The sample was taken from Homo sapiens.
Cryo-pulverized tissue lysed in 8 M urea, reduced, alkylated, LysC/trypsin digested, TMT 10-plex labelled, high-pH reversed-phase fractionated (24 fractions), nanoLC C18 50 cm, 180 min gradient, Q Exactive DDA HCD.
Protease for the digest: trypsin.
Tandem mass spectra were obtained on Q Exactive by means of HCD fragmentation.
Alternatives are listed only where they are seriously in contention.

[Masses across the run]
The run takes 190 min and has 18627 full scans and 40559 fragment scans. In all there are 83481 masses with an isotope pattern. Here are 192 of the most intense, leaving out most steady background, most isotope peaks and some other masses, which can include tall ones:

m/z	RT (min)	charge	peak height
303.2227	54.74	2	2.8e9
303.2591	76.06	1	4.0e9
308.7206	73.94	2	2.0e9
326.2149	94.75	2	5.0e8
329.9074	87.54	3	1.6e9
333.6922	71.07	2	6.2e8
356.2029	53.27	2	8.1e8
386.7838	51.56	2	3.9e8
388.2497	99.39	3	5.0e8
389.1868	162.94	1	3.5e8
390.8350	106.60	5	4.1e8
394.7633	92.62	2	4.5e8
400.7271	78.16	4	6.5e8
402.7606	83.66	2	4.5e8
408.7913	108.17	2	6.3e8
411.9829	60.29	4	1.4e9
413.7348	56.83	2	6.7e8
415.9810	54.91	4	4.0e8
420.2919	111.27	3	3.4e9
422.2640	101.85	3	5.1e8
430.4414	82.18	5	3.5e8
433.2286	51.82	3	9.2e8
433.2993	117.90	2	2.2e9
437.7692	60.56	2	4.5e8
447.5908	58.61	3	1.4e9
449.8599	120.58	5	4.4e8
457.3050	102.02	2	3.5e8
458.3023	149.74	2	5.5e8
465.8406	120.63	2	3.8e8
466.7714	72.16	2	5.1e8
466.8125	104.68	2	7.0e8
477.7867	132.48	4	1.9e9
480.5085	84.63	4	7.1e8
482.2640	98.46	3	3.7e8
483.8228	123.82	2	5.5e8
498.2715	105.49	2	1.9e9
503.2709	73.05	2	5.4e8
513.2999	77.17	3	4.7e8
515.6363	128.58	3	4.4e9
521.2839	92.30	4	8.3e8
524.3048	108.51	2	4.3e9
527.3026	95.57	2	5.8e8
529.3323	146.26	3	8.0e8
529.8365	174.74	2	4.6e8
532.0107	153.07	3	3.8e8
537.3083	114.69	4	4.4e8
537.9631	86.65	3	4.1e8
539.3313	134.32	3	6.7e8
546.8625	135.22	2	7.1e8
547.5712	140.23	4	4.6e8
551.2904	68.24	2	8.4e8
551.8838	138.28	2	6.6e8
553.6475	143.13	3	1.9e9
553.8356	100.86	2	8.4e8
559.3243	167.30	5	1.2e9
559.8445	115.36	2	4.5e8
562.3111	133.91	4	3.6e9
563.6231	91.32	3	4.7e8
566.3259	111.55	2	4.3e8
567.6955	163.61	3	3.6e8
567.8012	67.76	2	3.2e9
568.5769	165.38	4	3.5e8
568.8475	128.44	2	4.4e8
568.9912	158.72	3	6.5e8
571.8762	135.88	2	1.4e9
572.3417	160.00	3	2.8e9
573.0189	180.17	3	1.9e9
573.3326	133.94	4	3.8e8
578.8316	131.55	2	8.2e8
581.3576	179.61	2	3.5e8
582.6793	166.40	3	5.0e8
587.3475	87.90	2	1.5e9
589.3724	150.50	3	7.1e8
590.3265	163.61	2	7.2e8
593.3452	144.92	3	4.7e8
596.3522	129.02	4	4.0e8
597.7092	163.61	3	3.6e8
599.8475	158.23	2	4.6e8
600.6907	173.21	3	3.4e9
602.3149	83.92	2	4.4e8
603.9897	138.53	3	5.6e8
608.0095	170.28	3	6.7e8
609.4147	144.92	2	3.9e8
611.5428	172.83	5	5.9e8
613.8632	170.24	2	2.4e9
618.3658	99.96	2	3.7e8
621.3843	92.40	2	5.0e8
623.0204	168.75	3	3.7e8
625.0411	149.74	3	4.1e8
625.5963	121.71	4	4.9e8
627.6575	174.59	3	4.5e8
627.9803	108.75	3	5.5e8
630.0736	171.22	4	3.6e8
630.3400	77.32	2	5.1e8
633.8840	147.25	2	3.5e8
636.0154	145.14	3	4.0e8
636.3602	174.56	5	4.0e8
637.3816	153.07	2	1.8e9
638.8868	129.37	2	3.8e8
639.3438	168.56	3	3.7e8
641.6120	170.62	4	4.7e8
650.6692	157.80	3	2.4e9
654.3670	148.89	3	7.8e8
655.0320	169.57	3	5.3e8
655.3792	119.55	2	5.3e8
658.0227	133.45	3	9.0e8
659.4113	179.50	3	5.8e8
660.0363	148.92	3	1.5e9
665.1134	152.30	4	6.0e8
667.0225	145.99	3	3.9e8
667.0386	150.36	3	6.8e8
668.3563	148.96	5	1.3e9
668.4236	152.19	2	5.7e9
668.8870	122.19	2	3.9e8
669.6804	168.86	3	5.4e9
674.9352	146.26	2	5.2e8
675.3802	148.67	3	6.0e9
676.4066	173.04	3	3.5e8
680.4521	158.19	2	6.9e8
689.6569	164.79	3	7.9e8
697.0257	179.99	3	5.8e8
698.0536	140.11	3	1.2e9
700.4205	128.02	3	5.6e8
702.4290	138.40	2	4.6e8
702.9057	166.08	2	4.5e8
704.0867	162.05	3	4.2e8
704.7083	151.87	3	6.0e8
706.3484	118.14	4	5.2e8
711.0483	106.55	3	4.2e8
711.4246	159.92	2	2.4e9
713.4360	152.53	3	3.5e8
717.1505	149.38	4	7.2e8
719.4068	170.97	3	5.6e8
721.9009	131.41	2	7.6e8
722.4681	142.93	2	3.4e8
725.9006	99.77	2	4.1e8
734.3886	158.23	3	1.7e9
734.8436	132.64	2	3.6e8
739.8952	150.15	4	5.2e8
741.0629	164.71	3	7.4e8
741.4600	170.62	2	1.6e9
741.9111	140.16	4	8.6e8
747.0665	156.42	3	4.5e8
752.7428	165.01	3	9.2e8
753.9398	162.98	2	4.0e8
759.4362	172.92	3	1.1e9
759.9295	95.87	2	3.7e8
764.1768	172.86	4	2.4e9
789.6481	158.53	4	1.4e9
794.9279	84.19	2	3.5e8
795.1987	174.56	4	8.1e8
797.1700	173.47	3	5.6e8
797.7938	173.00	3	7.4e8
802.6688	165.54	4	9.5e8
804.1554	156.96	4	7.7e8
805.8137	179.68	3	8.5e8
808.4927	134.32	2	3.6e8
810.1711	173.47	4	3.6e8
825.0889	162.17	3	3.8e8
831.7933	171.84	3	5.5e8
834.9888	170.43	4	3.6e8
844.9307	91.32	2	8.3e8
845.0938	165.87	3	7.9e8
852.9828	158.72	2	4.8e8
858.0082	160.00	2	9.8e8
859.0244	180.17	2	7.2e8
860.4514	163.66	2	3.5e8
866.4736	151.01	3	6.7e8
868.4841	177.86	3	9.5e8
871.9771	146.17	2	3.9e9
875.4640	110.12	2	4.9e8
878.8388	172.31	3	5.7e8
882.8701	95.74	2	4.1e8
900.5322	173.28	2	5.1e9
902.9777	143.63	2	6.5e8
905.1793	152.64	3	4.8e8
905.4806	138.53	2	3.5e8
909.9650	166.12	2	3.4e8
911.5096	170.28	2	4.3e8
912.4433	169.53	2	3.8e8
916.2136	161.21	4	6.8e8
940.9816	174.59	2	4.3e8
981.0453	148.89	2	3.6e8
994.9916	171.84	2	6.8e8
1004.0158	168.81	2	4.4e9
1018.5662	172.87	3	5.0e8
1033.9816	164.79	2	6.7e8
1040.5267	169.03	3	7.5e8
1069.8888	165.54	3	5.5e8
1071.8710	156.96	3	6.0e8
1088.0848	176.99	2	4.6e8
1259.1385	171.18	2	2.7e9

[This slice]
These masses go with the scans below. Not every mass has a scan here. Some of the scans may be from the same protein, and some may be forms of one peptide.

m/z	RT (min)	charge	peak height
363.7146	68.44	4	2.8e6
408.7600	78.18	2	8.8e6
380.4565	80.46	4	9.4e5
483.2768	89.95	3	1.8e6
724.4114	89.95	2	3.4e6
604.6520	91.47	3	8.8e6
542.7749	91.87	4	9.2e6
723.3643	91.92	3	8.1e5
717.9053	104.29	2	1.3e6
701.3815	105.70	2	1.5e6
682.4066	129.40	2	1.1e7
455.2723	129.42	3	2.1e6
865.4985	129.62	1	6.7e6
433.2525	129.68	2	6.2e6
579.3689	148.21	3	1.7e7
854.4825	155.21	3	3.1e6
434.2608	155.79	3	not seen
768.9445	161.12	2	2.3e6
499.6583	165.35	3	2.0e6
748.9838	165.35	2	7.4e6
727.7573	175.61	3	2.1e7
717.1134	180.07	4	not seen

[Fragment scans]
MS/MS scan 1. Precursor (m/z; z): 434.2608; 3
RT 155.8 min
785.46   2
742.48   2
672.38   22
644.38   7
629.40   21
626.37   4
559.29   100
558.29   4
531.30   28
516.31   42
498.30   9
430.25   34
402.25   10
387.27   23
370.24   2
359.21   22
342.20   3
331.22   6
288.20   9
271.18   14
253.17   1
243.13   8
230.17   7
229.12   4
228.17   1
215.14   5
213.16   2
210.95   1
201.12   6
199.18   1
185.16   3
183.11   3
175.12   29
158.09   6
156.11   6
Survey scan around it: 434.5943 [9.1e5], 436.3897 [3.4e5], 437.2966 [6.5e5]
Putative IDs: {"(tmt)-EAEILEVLR": 0.99}
Fragment matches:
m/z 158.09: y1-NH3
m/z 175.12: y1
m/z 185.16: int VL-CO
m/z 201.12: int EV-CO
m/z 213.16: int VL
m/z 215.14: int EI-CO
m/z 229.12: int EV
m/z 230.17: tag ion
m/z 243.13: int EI
m/z 271.18: y2-NH3
m/z 288.20: y2
m/z 331.22: a1
m/z 342.20: int LEV
m/z 359.21: b1
m/z 370.24: y3-NH3
m/z 387.27: y3
m/z 402.25: a2
m/z 430.25: b2
m/z 498.30: y4-H2O
m/z 516.31: y4
m/z 531.30: a3
m/z 559.29: b3
m/z 629.40: y5
m/z 644.38: a4
m/z 672.38: b4
m/z 742.48: y6
m/z 785.46: b5

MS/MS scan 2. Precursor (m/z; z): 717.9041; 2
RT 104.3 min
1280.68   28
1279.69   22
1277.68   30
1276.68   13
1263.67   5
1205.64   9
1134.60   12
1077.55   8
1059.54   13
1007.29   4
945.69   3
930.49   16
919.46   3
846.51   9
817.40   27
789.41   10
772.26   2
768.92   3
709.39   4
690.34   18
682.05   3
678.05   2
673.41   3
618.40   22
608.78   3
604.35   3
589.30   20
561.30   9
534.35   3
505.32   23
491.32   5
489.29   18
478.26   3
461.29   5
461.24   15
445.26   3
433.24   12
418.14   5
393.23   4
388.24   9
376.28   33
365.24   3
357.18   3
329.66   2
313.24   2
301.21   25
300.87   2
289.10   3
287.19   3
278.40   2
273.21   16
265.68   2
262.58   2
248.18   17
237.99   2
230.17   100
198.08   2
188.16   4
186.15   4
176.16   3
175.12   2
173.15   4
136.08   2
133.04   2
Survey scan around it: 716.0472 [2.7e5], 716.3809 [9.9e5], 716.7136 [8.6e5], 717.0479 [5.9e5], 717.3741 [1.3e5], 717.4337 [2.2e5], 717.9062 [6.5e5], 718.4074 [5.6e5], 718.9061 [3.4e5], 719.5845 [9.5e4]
Putative IDs: {"(tmt)-AC(cam)QEVLEK(tmt)": 0.99}
Fragment matches:
m/z 133.04: imm. C(cam)
m/z 230.17: tag ion
m/z 273.21: a1
m/z 301.21: b1
m/z 357.18: int QEV
m/z 376.28: y1
m/z 418.14: int C(cam)QE
m/z 433.24: a2
m/z 461.24: b2
m/z 505.32: y2
m/z 561.30: a3
m/z 589.30: b3
m/z 618.40: y3
m/z 709.39: precursor-NH3^2+
m/z 789.41: a5
m/z 817.40: b5
m/z 846.51: y5
m/z 930.49: b6
m/z 1059.54: b7
m/z 1134.60: y7

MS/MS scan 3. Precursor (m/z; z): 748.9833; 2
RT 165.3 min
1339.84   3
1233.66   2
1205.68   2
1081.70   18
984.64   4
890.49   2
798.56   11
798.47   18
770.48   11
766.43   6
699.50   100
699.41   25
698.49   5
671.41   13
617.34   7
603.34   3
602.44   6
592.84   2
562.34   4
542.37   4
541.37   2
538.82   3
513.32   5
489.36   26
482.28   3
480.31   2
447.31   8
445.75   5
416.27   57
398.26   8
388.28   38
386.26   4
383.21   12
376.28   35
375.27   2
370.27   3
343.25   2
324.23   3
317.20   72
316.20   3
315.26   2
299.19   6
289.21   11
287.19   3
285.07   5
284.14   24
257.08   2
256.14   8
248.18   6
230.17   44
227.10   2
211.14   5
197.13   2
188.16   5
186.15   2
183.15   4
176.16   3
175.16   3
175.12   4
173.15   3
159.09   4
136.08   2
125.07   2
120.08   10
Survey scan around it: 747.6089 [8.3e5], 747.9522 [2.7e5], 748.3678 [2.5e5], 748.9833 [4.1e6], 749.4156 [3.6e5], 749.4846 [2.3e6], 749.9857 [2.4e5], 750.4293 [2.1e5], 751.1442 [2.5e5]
Putative IDs: {"(tmt)-SVPWVPILK(tmt)": 0.99}
Fragment matches:
m/z 159.09: imm. W
m/z 183.15: int PI-CO
m/z 197.13: int VP
m/z 211.14: int PI
m/z 230.17: tag ion
m/z 256.14: int PW-CO
m/z 284.14: int PW
m/z 289.21: a1
m/z 317.20: b1
m/z 324.23: int PIL
m/z 376.28: y1
m/z 383.21: int VPW
m/z 388.28: a2
m/z 398.26: b2-H2O
m/z 416.27: b2
m/z 482.28: int VPWV
m/z 489.36: y2
m/z 513.32: b3
m/z 602.44: y3
m/z 671.41: a4
m/z 699.41: b4
m/z 699.50: y4
m/z 770.48: a5
m/z 798.47: b5
m/z 798.56: y5
m/z 984.64: y6
m/z 1081.70: y7

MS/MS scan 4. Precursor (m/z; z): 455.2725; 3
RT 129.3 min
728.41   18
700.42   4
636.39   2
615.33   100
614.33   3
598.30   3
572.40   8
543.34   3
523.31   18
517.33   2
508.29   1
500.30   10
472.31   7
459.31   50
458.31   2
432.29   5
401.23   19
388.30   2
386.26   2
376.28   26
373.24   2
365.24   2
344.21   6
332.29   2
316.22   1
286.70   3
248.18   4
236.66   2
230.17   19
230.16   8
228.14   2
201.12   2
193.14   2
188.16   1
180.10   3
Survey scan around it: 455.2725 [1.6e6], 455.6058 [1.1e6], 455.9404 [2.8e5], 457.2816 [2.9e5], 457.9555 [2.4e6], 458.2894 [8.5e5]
Putative IDs: {"(tmt)-NGVDLLM(ox)K(tmt)": 0.99}
Fragment matches:
m/z 230.17: tag ion
m/z 316.22: a1
m/z 344.21: b1
m/z 373.24: a2
m/z 376.28: y1
m/z 401.23: b2
m/z 459.31: y2-CH4SO
m/z 472.31: a3
m/z 500.30: b3
m/z 523.31: y2
m/z 572.40: y3-CH4SO
m/z 598.30: b4-NH3
m/z 615.33: b4
m/z 636.39: y3
m/z 700.42: a5
m/z 728.41: b5

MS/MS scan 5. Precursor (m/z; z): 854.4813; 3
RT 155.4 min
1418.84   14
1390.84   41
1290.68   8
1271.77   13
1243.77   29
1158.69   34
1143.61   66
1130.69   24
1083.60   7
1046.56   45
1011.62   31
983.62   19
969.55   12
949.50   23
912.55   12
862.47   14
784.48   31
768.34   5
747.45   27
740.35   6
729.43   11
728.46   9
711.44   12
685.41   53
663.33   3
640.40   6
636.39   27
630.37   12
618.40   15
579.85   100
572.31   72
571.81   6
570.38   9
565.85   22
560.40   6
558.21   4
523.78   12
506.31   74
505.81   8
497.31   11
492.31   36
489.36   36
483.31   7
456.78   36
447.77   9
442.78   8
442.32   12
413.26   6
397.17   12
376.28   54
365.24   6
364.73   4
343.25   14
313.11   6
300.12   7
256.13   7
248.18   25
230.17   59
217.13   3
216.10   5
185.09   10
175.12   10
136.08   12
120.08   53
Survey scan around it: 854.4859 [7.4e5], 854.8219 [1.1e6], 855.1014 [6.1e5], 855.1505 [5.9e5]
Putative IDs: {"(tmt)-RTVAAPSVFIFPPSDEQ(deam)LK(tmt)": 0.99}
Fragment matches:
m/z 120.08: imm. F
m/z 185.09: int PS
m/z 230.17: tag ion
m/z 256.13: int APS
m/z 300.12: int PSD
m/z 364.73: b5^2+
m/z 376.28: y1
m/z 397.17: int PPSD
m/z 413.26: b6^2+
m/z 447.77: b7-H2O^2+
m/z 456.78: b7^2+
m/z 489.36: y2
m/z 497.31: b8-H2O^2+
m/z 506.31: b8^2+
m/z 523.78: y7^2+
m/z 558.21: int PSDEQ(deam)
m/z 572.31: y8^2+
m/z 579.85: b9^2+
m/z 618.40: y3
m/z 636.39: b10^2+
m/z 640.40: b4-NH3
m/z 711.44: b5-NH3
m/z 728.46: b5
m/z 729.43: y4-H2O
m/z 747.45: y4
m/z 862.47: y5
m/z 912.55: b7
m/z 949.50: y6
m/z 983.62: a8
m/z 1011.62: b8
m/z 1046.56: y7
m/z 1130.69: a9
m/z 1143.61: y8
m/z 1158.69: b9
m/z 1243.77: a10
m/z 1271.77: b10
m/z 1290.68: y9
m/z 1390.84: a11
m/z 1418.84: b11

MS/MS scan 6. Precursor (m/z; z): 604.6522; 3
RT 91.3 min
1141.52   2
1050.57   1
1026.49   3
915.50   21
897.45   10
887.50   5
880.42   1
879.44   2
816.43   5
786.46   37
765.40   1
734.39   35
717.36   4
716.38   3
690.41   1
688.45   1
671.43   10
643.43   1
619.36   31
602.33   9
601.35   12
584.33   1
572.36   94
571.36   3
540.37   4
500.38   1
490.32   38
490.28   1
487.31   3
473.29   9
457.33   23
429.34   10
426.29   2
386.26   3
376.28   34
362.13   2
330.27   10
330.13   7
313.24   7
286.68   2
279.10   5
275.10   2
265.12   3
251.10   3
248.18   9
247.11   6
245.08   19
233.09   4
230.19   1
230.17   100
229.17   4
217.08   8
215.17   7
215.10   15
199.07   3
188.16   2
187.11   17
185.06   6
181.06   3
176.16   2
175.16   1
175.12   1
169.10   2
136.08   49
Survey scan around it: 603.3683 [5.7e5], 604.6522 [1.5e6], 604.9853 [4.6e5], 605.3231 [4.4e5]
Putative IDs: {"K(tmt)VDVDEYDENK(tmt)": 0.85, "(tmt)-KVDVDEYDENK(tmt)": 0.10}
The site of the modification is ambiguous.
Fragment matches, assuming the first:
m/z 136.08: imm. Y
m/z 187.11: int VD-CO
m/z 215.10: int VD
m/z 217.08: int DE-CO
m/z 230.17: tag ion
m/z 245.08: int DE
m/z 251.10: int YD-CO
m/z 279.10: int YD
m/z 286.68: b3^2+
m/z 330.13: int DVD
m/z 330.27: a1
m/z 376.28: y1
m/z 429.34: a2
m/z 457.33: b2
m/z 473.29: y2-NH3
m/z 490.32: y2
m/z 572.36: b3
m/z 601.35: y3-H2O
m/z 602.33: y3-NH3
m/z 619.36: y3
m/z 643.43: a4
m/z 671.43: b4
m/z 716.38: y4-H2O
m/z 717.36: y4-NH3
m/z 734.39: y4
m/z 786.46: b5
m/z 879.44: y5-H2O
m/z 880.42: y5-NH3
m/z 887.50: a6
m/z 897.45: y5
m/z 915.50: b6
m/z 1026.49: y6
m/z 1141.52: y7

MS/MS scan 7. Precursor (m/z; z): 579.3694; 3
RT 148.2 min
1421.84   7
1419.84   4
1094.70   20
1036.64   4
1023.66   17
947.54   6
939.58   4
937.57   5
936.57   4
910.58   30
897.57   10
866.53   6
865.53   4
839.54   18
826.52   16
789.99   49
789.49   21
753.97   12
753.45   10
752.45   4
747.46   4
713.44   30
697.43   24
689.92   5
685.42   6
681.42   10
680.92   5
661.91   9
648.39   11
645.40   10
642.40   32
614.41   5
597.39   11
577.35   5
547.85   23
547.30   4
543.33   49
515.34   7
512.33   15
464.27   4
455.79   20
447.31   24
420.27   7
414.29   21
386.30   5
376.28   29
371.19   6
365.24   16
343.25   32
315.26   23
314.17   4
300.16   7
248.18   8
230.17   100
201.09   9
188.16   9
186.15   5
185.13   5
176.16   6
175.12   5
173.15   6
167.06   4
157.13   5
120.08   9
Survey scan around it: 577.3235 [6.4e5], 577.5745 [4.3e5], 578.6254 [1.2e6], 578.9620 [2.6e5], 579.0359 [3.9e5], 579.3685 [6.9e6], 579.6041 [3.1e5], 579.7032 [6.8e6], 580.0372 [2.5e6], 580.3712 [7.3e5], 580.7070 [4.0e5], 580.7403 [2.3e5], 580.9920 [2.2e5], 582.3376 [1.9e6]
Putative IDs: no confident match

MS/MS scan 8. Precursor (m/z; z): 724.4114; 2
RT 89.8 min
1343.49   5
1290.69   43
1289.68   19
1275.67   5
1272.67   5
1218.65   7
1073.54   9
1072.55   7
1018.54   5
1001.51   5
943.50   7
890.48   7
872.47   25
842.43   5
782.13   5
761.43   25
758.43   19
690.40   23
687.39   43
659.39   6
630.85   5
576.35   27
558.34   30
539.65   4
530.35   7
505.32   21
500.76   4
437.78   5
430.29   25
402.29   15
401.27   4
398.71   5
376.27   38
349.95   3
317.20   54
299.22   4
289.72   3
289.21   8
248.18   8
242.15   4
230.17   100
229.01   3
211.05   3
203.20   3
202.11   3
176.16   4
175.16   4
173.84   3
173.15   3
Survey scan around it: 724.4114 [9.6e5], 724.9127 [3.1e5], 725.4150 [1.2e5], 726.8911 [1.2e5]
Putative IDs: {"(tmt)-SLQEANAEK(tmt)": 0.99}
Fragment matches:
m/z 230.17: tag ion
m/z 242.15: int LQ
m/z 289.21: a1
m/z 317.20: b1
m/z 376.27: y1
m/z 402.29: a2
m/z 430.29: b2
m/z 505.32: y2
m/z 530.35: a3
m/z 558.34: b3
m/z 576.35: y3
m/z 659.39: a4
m/z 687.39: b4
m/z 690.40: y4
m/z 758.43: b5
m/z 761.43: y5
m/z 872.47: b6
m/z 890.48: y6
m/z 943.50: b7
m/z 1001.51: y7-NH3
m/z 1018.54: y7
m/z 1072.55: b8
m/z 1073.54: b8 M+1

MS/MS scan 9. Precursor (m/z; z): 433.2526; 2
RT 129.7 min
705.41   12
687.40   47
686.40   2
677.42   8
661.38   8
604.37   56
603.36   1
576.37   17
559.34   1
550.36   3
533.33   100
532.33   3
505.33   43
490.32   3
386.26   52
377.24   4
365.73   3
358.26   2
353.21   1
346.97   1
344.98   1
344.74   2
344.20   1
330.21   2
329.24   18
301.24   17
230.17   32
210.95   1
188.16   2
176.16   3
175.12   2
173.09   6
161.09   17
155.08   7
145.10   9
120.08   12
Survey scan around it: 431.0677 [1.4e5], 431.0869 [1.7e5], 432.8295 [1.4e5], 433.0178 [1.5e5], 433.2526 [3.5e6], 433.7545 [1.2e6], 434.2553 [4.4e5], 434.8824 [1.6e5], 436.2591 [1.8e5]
Putative IDs: {"(tmt)-VGFATAA": 0.95}
Fragment matches:
m/z 120.08: imm. F
m/z 145.10: int AT-CO
m/z 155.08: int AT-H2O
m/z 161.09: y2
m/z 173.09: int AT
m/z 230.17: tag ion
m/z 301.24: a1
m/z 329.24: b1
m/z 358.26: a2
m/z 386.26: b2
m/z 505.33: a3
m/z 533.33: b3
m/z 576.37: a4
m/z 604.37: b4
m/z 677.42: a5
m/z 687.40: b5-H2O
m/z 705.41: b5

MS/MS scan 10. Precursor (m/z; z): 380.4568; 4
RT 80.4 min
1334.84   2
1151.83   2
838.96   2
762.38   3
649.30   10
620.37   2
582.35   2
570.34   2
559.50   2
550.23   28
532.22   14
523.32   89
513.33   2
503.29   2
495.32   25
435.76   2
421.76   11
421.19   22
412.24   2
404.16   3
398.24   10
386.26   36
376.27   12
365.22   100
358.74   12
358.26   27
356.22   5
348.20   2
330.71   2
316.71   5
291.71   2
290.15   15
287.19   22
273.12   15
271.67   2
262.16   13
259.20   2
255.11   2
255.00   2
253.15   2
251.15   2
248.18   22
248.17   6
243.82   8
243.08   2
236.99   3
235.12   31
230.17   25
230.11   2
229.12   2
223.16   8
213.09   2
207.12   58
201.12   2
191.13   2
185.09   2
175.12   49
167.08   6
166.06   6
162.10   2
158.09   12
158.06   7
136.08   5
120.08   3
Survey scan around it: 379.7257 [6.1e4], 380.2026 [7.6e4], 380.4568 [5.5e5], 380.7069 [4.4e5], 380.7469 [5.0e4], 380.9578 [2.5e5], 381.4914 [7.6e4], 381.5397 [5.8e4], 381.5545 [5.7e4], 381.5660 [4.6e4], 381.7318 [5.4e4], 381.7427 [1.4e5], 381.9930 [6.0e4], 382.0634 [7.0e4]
Putative IDs: {"(tmt)-GVHPHIVEMDR": 0.99}
Fragment matches:
m/z 158.09: y1-NH3
m/z 175.12: y1
m/z 201.12: int VE-CO
m/z 207.12: int HP-CO
m/z 223.16: int HI-CO
m/z 229.12: int VE
m/z 230.17: tag ion
m/z 235.12: int HP
m/z 251.15: int HI
m/z 253.15: b5^3+
m/z 259.20: a1
m/z 262.16: b3^2+
m/z 273.12: y2-NH3
m/z 287.19: b1
m/z 290.15: y2
m/z 348.20: int PHI
m/z 358.26: a2
m/z 386.26: b2
m/z 404.16: y3-NH3
m/z 421.19: y3
m/z 435.76: b6^2+
m/z 495.32: a3
m/z 523.32: b3
m/z 532.22: y4-H2O
m/z 550.23: y4
m/z 620.37: b4
m/z 649.30: y5
m/z 762.38: y6

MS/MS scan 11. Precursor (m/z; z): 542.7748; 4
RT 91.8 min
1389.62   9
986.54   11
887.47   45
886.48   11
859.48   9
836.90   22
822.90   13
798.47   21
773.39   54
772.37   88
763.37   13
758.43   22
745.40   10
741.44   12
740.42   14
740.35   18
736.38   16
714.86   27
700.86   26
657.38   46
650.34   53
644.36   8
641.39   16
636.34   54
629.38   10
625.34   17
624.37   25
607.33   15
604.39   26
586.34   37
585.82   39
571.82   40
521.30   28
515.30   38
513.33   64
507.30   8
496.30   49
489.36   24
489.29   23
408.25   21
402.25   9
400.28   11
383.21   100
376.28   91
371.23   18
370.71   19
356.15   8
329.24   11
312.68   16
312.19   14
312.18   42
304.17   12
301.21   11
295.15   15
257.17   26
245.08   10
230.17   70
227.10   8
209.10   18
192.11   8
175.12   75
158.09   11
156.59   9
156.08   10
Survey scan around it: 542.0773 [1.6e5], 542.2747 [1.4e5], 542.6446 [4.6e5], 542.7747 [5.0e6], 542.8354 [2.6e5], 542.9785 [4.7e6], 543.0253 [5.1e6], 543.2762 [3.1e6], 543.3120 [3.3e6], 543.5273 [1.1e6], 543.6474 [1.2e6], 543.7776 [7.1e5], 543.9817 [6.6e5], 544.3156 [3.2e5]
Putative IDs: {"(tmt)-ATSLGRPEEEEDELAHR": 0.99}
Fragment matches:
m/z 156.59: y2^2+
m/z 158.09: y1-NH3
m/z 175.12: y1
m/z 192.11: y3^2+
m/z 209.10: int AH
m/z 227.10: int PE
m/z 230.17: tag ion
m/z 245.08: int ED
m/z 295.15: y2-NH3
m/z 301.21: b1
m/z 304.17: y5-H2O^2+
m/z 312.18: y2
m/z 356.15: int PEE
m/z 383.21: y3
m/z 402.25: b2
m/z 408.25: b6^2+
m/z 489.29: b3
m/z 496.30: y4
m/z 521.30: b8^2+
m/z 585.82: b9^2+
m/z 607.33: y5-H2O
m/z 625.34: y5
m/z 650.34: b10^2+
m/z 714.86: b11^2+
m/z 763.37: b12-H2O^2+
m/z 772.37: b12^2+
m/z 798.47: b6-NH3
m/z 836.90: b13^2+
Likely interfering peptide: (tmt)-GTQAGEIHDLK(tmt), 3+, precursor 542.98. Ions: y1 376.28, y2 489.36, y3 604.39, b5 644.36, y4 741.44, b7 886.48

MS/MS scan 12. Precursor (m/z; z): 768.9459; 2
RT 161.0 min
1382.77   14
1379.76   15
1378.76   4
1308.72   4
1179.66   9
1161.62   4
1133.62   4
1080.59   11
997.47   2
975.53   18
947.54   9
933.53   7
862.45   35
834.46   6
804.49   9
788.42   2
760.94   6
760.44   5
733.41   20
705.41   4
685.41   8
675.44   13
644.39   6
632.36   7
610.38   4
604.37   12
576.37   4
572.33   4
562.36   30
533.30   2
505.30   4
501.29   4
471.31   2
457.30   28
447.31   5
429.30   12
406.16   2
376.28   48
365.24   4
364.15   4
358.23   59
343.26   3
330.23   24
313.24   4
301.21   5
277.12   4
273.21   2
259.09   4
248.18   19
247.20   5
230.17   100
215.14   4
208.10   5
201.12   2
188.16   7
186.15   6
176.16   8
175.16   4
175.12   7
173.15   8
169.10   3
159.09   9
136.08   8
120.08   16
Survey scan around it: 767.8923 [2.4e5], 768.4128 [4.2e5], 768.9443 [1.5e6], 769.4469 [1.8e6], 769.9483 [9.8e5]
Putative IDs: {"(tmt)-QVFEELWK(tmt)": 0.99}
Fragment matches:
m/z 120.08: imm. F
m/z 159.09: imm. W
m/z 230.17: tag ion
m/z 259.09: int EE
m/z 277.12: int FE
m/z 330.23: a1
m/z 358.23: b1
m/z 376.28: y1
m/z 406.16: int FEE
m/z 429.30: a2
m/z 457.30: b2
m/z 562.36: y2
m/z 576.37: a3
m/z 604.37: b3
m/z 675.44: y3
m/z 705.41: a4
m/z 733.41: b4
m/z 760.44: precursor-NH3^2+
m/z 760.94: precursor-NH3^2+ M+1
m/z 804.49: y4
m/z 834.46: a5
m/z 862.45: b5
m/z 933.53: y5
m/z 947.54: a6
m/z 975.53: b6
m/z 1080.59: y6
m/z 1133.62: a7
m/z 1161.62: b7
m/z 1179.66: y7

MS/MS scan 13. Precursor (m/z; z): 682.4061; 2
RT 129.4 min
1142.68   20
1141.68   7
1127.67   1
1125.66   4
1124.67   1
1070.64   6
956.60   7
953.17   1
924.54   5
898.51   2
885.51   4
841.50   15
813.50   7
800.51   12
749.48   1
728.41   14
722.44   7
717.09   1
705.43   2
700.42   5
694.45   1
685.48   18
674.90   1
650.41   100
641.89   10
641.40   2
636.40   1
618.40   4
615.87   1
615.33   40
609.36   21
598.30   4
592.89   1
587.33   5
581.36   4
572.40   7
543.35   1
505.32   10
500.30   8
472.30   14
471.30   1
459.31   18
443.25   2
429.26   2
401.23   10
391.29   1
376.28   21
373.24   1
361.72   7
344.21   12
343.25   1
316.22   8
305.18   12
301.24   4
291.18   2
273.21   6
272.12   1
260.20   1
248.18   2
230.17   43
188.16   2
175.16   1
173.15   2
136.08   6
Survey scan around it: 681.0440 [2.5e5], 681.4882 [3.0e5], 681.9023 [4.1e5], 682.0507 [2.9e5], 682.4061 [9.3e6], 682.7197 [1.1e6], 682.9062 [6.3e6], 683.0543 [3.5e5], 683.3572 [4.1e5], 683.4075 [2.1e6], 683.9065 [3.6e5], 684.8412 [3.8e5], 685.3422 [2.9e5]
Same neutral mass as scan 4, at another charge and at about the same time. The peaks in common include that scan's b1, b2, b3, b4, b5, y1 and y3.
Putative IDs: {"(tmt)-NGVDLLM(ox)K(tmt)": 0.99}
Fragment matches:
m/z 230.17: tag ion
m/z 272.12: int GVD
m/z 316.22: a1
m/z 344.21: b1
m/z 373.24: a2
m/z 376.28: y1
m/z 401.23: b2
m/z 459.31: y2-CH4SO
m/z 472.30: a3
m/z 500.30: b3
m/z 572.40: y3-CH4SO
m/z 587.33: a4
m/z 598.30: b4-NH3
m/z 615.33: b4
m/z 636.40: y3
m/z 650.41: precursor-CH4SO^2+
m/z 685.48: y4-CH4SO
m/z 700.42: a5
m/z 728.41: b5
m/z 749.48: y4
m/z 800.51: y5-CH4SO
m/z 813.50: a6
m/z 841.50: b6
m/z 924.54: b7-CH4SO
m/z 956.60: y7-CH4SO

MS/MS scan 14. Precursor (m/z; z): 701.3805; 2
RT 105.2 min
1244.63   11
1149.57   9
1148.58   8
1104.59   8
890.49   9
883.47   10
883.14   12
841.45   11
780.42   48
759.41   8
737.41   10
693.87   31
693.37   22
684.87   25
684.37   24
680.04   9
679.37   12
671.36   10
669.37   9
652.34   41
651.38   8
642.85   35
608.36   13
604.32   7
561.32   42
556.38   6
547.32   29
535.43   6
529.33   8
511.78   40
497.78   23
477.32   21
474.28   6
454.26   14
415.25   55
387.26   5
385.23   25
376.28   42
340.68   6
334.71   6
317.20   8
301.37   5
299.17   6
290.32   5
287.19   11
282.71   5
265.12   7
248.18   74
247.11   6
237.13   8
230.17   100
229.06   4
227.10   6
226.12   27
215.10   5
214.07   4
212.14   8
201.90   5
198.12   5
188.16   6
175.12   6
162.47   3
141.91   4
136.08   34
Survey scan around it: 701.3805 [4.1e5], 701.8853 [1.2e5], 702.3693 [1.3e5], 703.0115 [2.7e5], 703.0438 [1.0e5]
Putative IDs: unknown

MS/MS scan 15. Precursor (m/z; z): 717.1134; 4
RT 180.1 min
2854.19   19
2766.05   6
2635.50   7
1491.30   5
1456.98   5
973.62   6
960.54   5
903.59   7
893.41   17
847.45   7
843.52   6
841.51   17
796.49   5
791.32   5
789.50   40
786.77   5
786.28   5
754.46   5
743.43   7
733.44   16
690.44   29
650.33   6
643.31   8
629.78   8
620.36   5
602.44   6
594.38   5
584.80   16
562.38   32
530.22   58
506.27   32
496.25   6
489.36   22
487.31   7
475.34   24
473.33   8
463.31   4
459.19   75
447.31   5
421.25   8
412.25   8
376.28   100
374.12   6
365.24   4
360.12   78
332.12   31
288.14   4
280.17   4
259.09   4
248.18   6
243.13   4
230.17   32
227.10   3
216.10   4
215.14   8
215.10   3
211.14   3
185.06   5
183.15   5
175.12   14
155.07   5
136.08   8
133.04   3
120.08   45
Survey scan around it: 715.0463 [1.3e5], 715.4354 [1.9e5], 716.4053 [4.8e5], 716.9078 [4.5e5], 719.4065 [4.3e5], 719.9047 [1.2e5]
Putative IDs: no confident match

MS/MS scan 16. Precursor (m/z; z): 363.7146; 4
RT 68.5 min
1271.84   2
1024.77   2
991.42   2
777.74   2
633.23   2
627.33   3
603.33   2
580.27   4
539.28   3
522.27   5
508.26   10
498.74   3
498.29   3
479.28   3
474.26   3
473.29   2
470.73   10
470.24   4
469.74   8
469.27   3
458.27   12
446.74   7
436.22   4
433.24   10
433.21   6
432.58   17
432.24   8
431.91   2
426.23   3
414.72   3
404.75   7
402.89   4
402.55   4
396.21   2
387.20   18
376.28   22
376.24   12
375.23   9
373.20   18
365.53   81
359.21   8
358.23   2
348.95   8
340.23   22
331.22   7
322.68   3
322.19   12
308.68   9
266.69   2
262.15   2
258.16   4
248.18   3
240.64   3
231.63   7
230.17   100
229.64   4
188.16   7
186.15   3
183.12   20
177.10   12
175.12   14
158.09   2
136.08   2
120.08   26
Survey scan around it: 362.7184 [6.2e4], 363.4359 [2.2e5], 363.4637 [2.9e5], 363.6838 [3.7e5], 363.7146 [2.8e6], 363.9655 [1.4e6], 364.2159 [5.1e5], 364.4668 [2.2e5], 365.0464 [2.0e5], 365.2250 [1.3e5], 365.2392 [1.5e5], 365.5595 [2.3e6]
Putative IDs: {"(tmt)-EREEFRK(tmt)": 0.99}
Fragment matches:
m/z 120.08: imm. F
m/z 230.17: tag ion
m/z 258.16: b2^2+
m/z 266.69: y2^2+
m/z 322.68: b3^2+
m/z 331.22: a1
m/z 340.23: y3^2+
m/z 359.21: b1
m/z 376.28: y1
m/z 387.20: b4^2+
m/z 404.75: y4^2+
m/z 469.27: y5^2+
m/z 498.29: b2-NH3
m/z 627.33: b3-NH3

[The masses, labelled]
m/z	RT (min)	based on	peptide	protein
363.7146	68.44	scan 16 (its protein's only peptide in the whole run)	(tmt)-EREEFRK(tmt)	CMC1 (rests on one peptide)
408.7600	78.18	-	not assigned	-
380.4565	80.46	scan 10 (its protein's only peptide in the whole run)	(tmt)-GVHPHIVEMDR	NEBL (or a close relative) (rests on one peptide)
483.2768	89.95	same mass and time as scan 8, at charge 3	(tmt)-SLQEANAEK(tmt)	DSG2
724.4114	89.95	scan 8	(tmt)-SLQEANAEK(tmt)	DSG2
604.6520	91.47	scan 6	K(tmt)VDVDEYDENK(tmt) (site uncertain)	ARPC5
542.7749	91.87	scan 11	(tmt)-ATSLGRPEEEEDELAHR	CPOX
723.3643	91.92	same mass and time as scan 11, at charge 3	(tmt)-ATSLGRPEEEEDELAHR	CPOX
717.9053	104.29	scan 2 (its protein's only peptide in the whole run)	(tmt)-AC(cam)QEVLEK(tmt)	PI4KB (rests on one peptide)
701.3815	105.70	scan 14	not assigned	-
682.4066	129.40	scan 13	(tmt)-NGVDLLM(ox)K(tmt)	ARPC5 (or a close relative)
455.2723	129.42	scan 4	(tmt)-NGVDLLM(ox)K(tmt)	ARPC5 (or a close relative)
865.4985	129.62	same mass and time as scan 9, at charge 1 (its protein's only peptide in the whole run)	(tmt)-VGFATAA	PGC (rests on one peptide)
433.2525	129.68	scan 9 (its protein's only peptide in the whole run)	(tmt)-VGFATAA	PGC (rests on one peptide)
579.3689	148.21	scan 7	not assigned	-
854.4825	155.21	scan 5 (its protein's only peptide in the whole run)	(tmt)-RTVAAPSVFIFPPSDEQ(deam)LK(tmt)	IGKC (rests on one peptide)
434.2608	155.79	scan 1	(tmt)-EAEILEVLR	CPOX
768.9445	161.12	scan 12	(tmt)-QVFEELWK(tmt)	GATB
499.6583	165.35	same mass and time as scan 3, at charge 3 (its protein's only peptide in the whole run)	(tmt)-SVPWVPILK(tmt)	SLC17A5 (rests on one peptide)
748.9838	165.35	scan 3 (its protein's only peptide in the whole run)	(tmt)-SVPWVPILK(tmt)	SLC17A5 (rests on one peptide)
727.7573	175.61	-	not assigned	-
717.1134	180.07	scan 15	not assigned	-

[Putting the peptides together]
- Scans 1 and 11: 2 peptides of Oxygen-dependent coproporphyrinogen-III oxidase, mitochondrial (CPOX, P36551). These scans cover residues 110-126 and 439-447 of its 454 residues.
- Scans 4, 6 and 13: 2 peptides of Actin-related protein 2/3 complex subunit 5 (ARPC5, O15511). These scans cover residues 13-23 and 101-108 of its 151 residues. 1 of the peptides could also come from a close relative.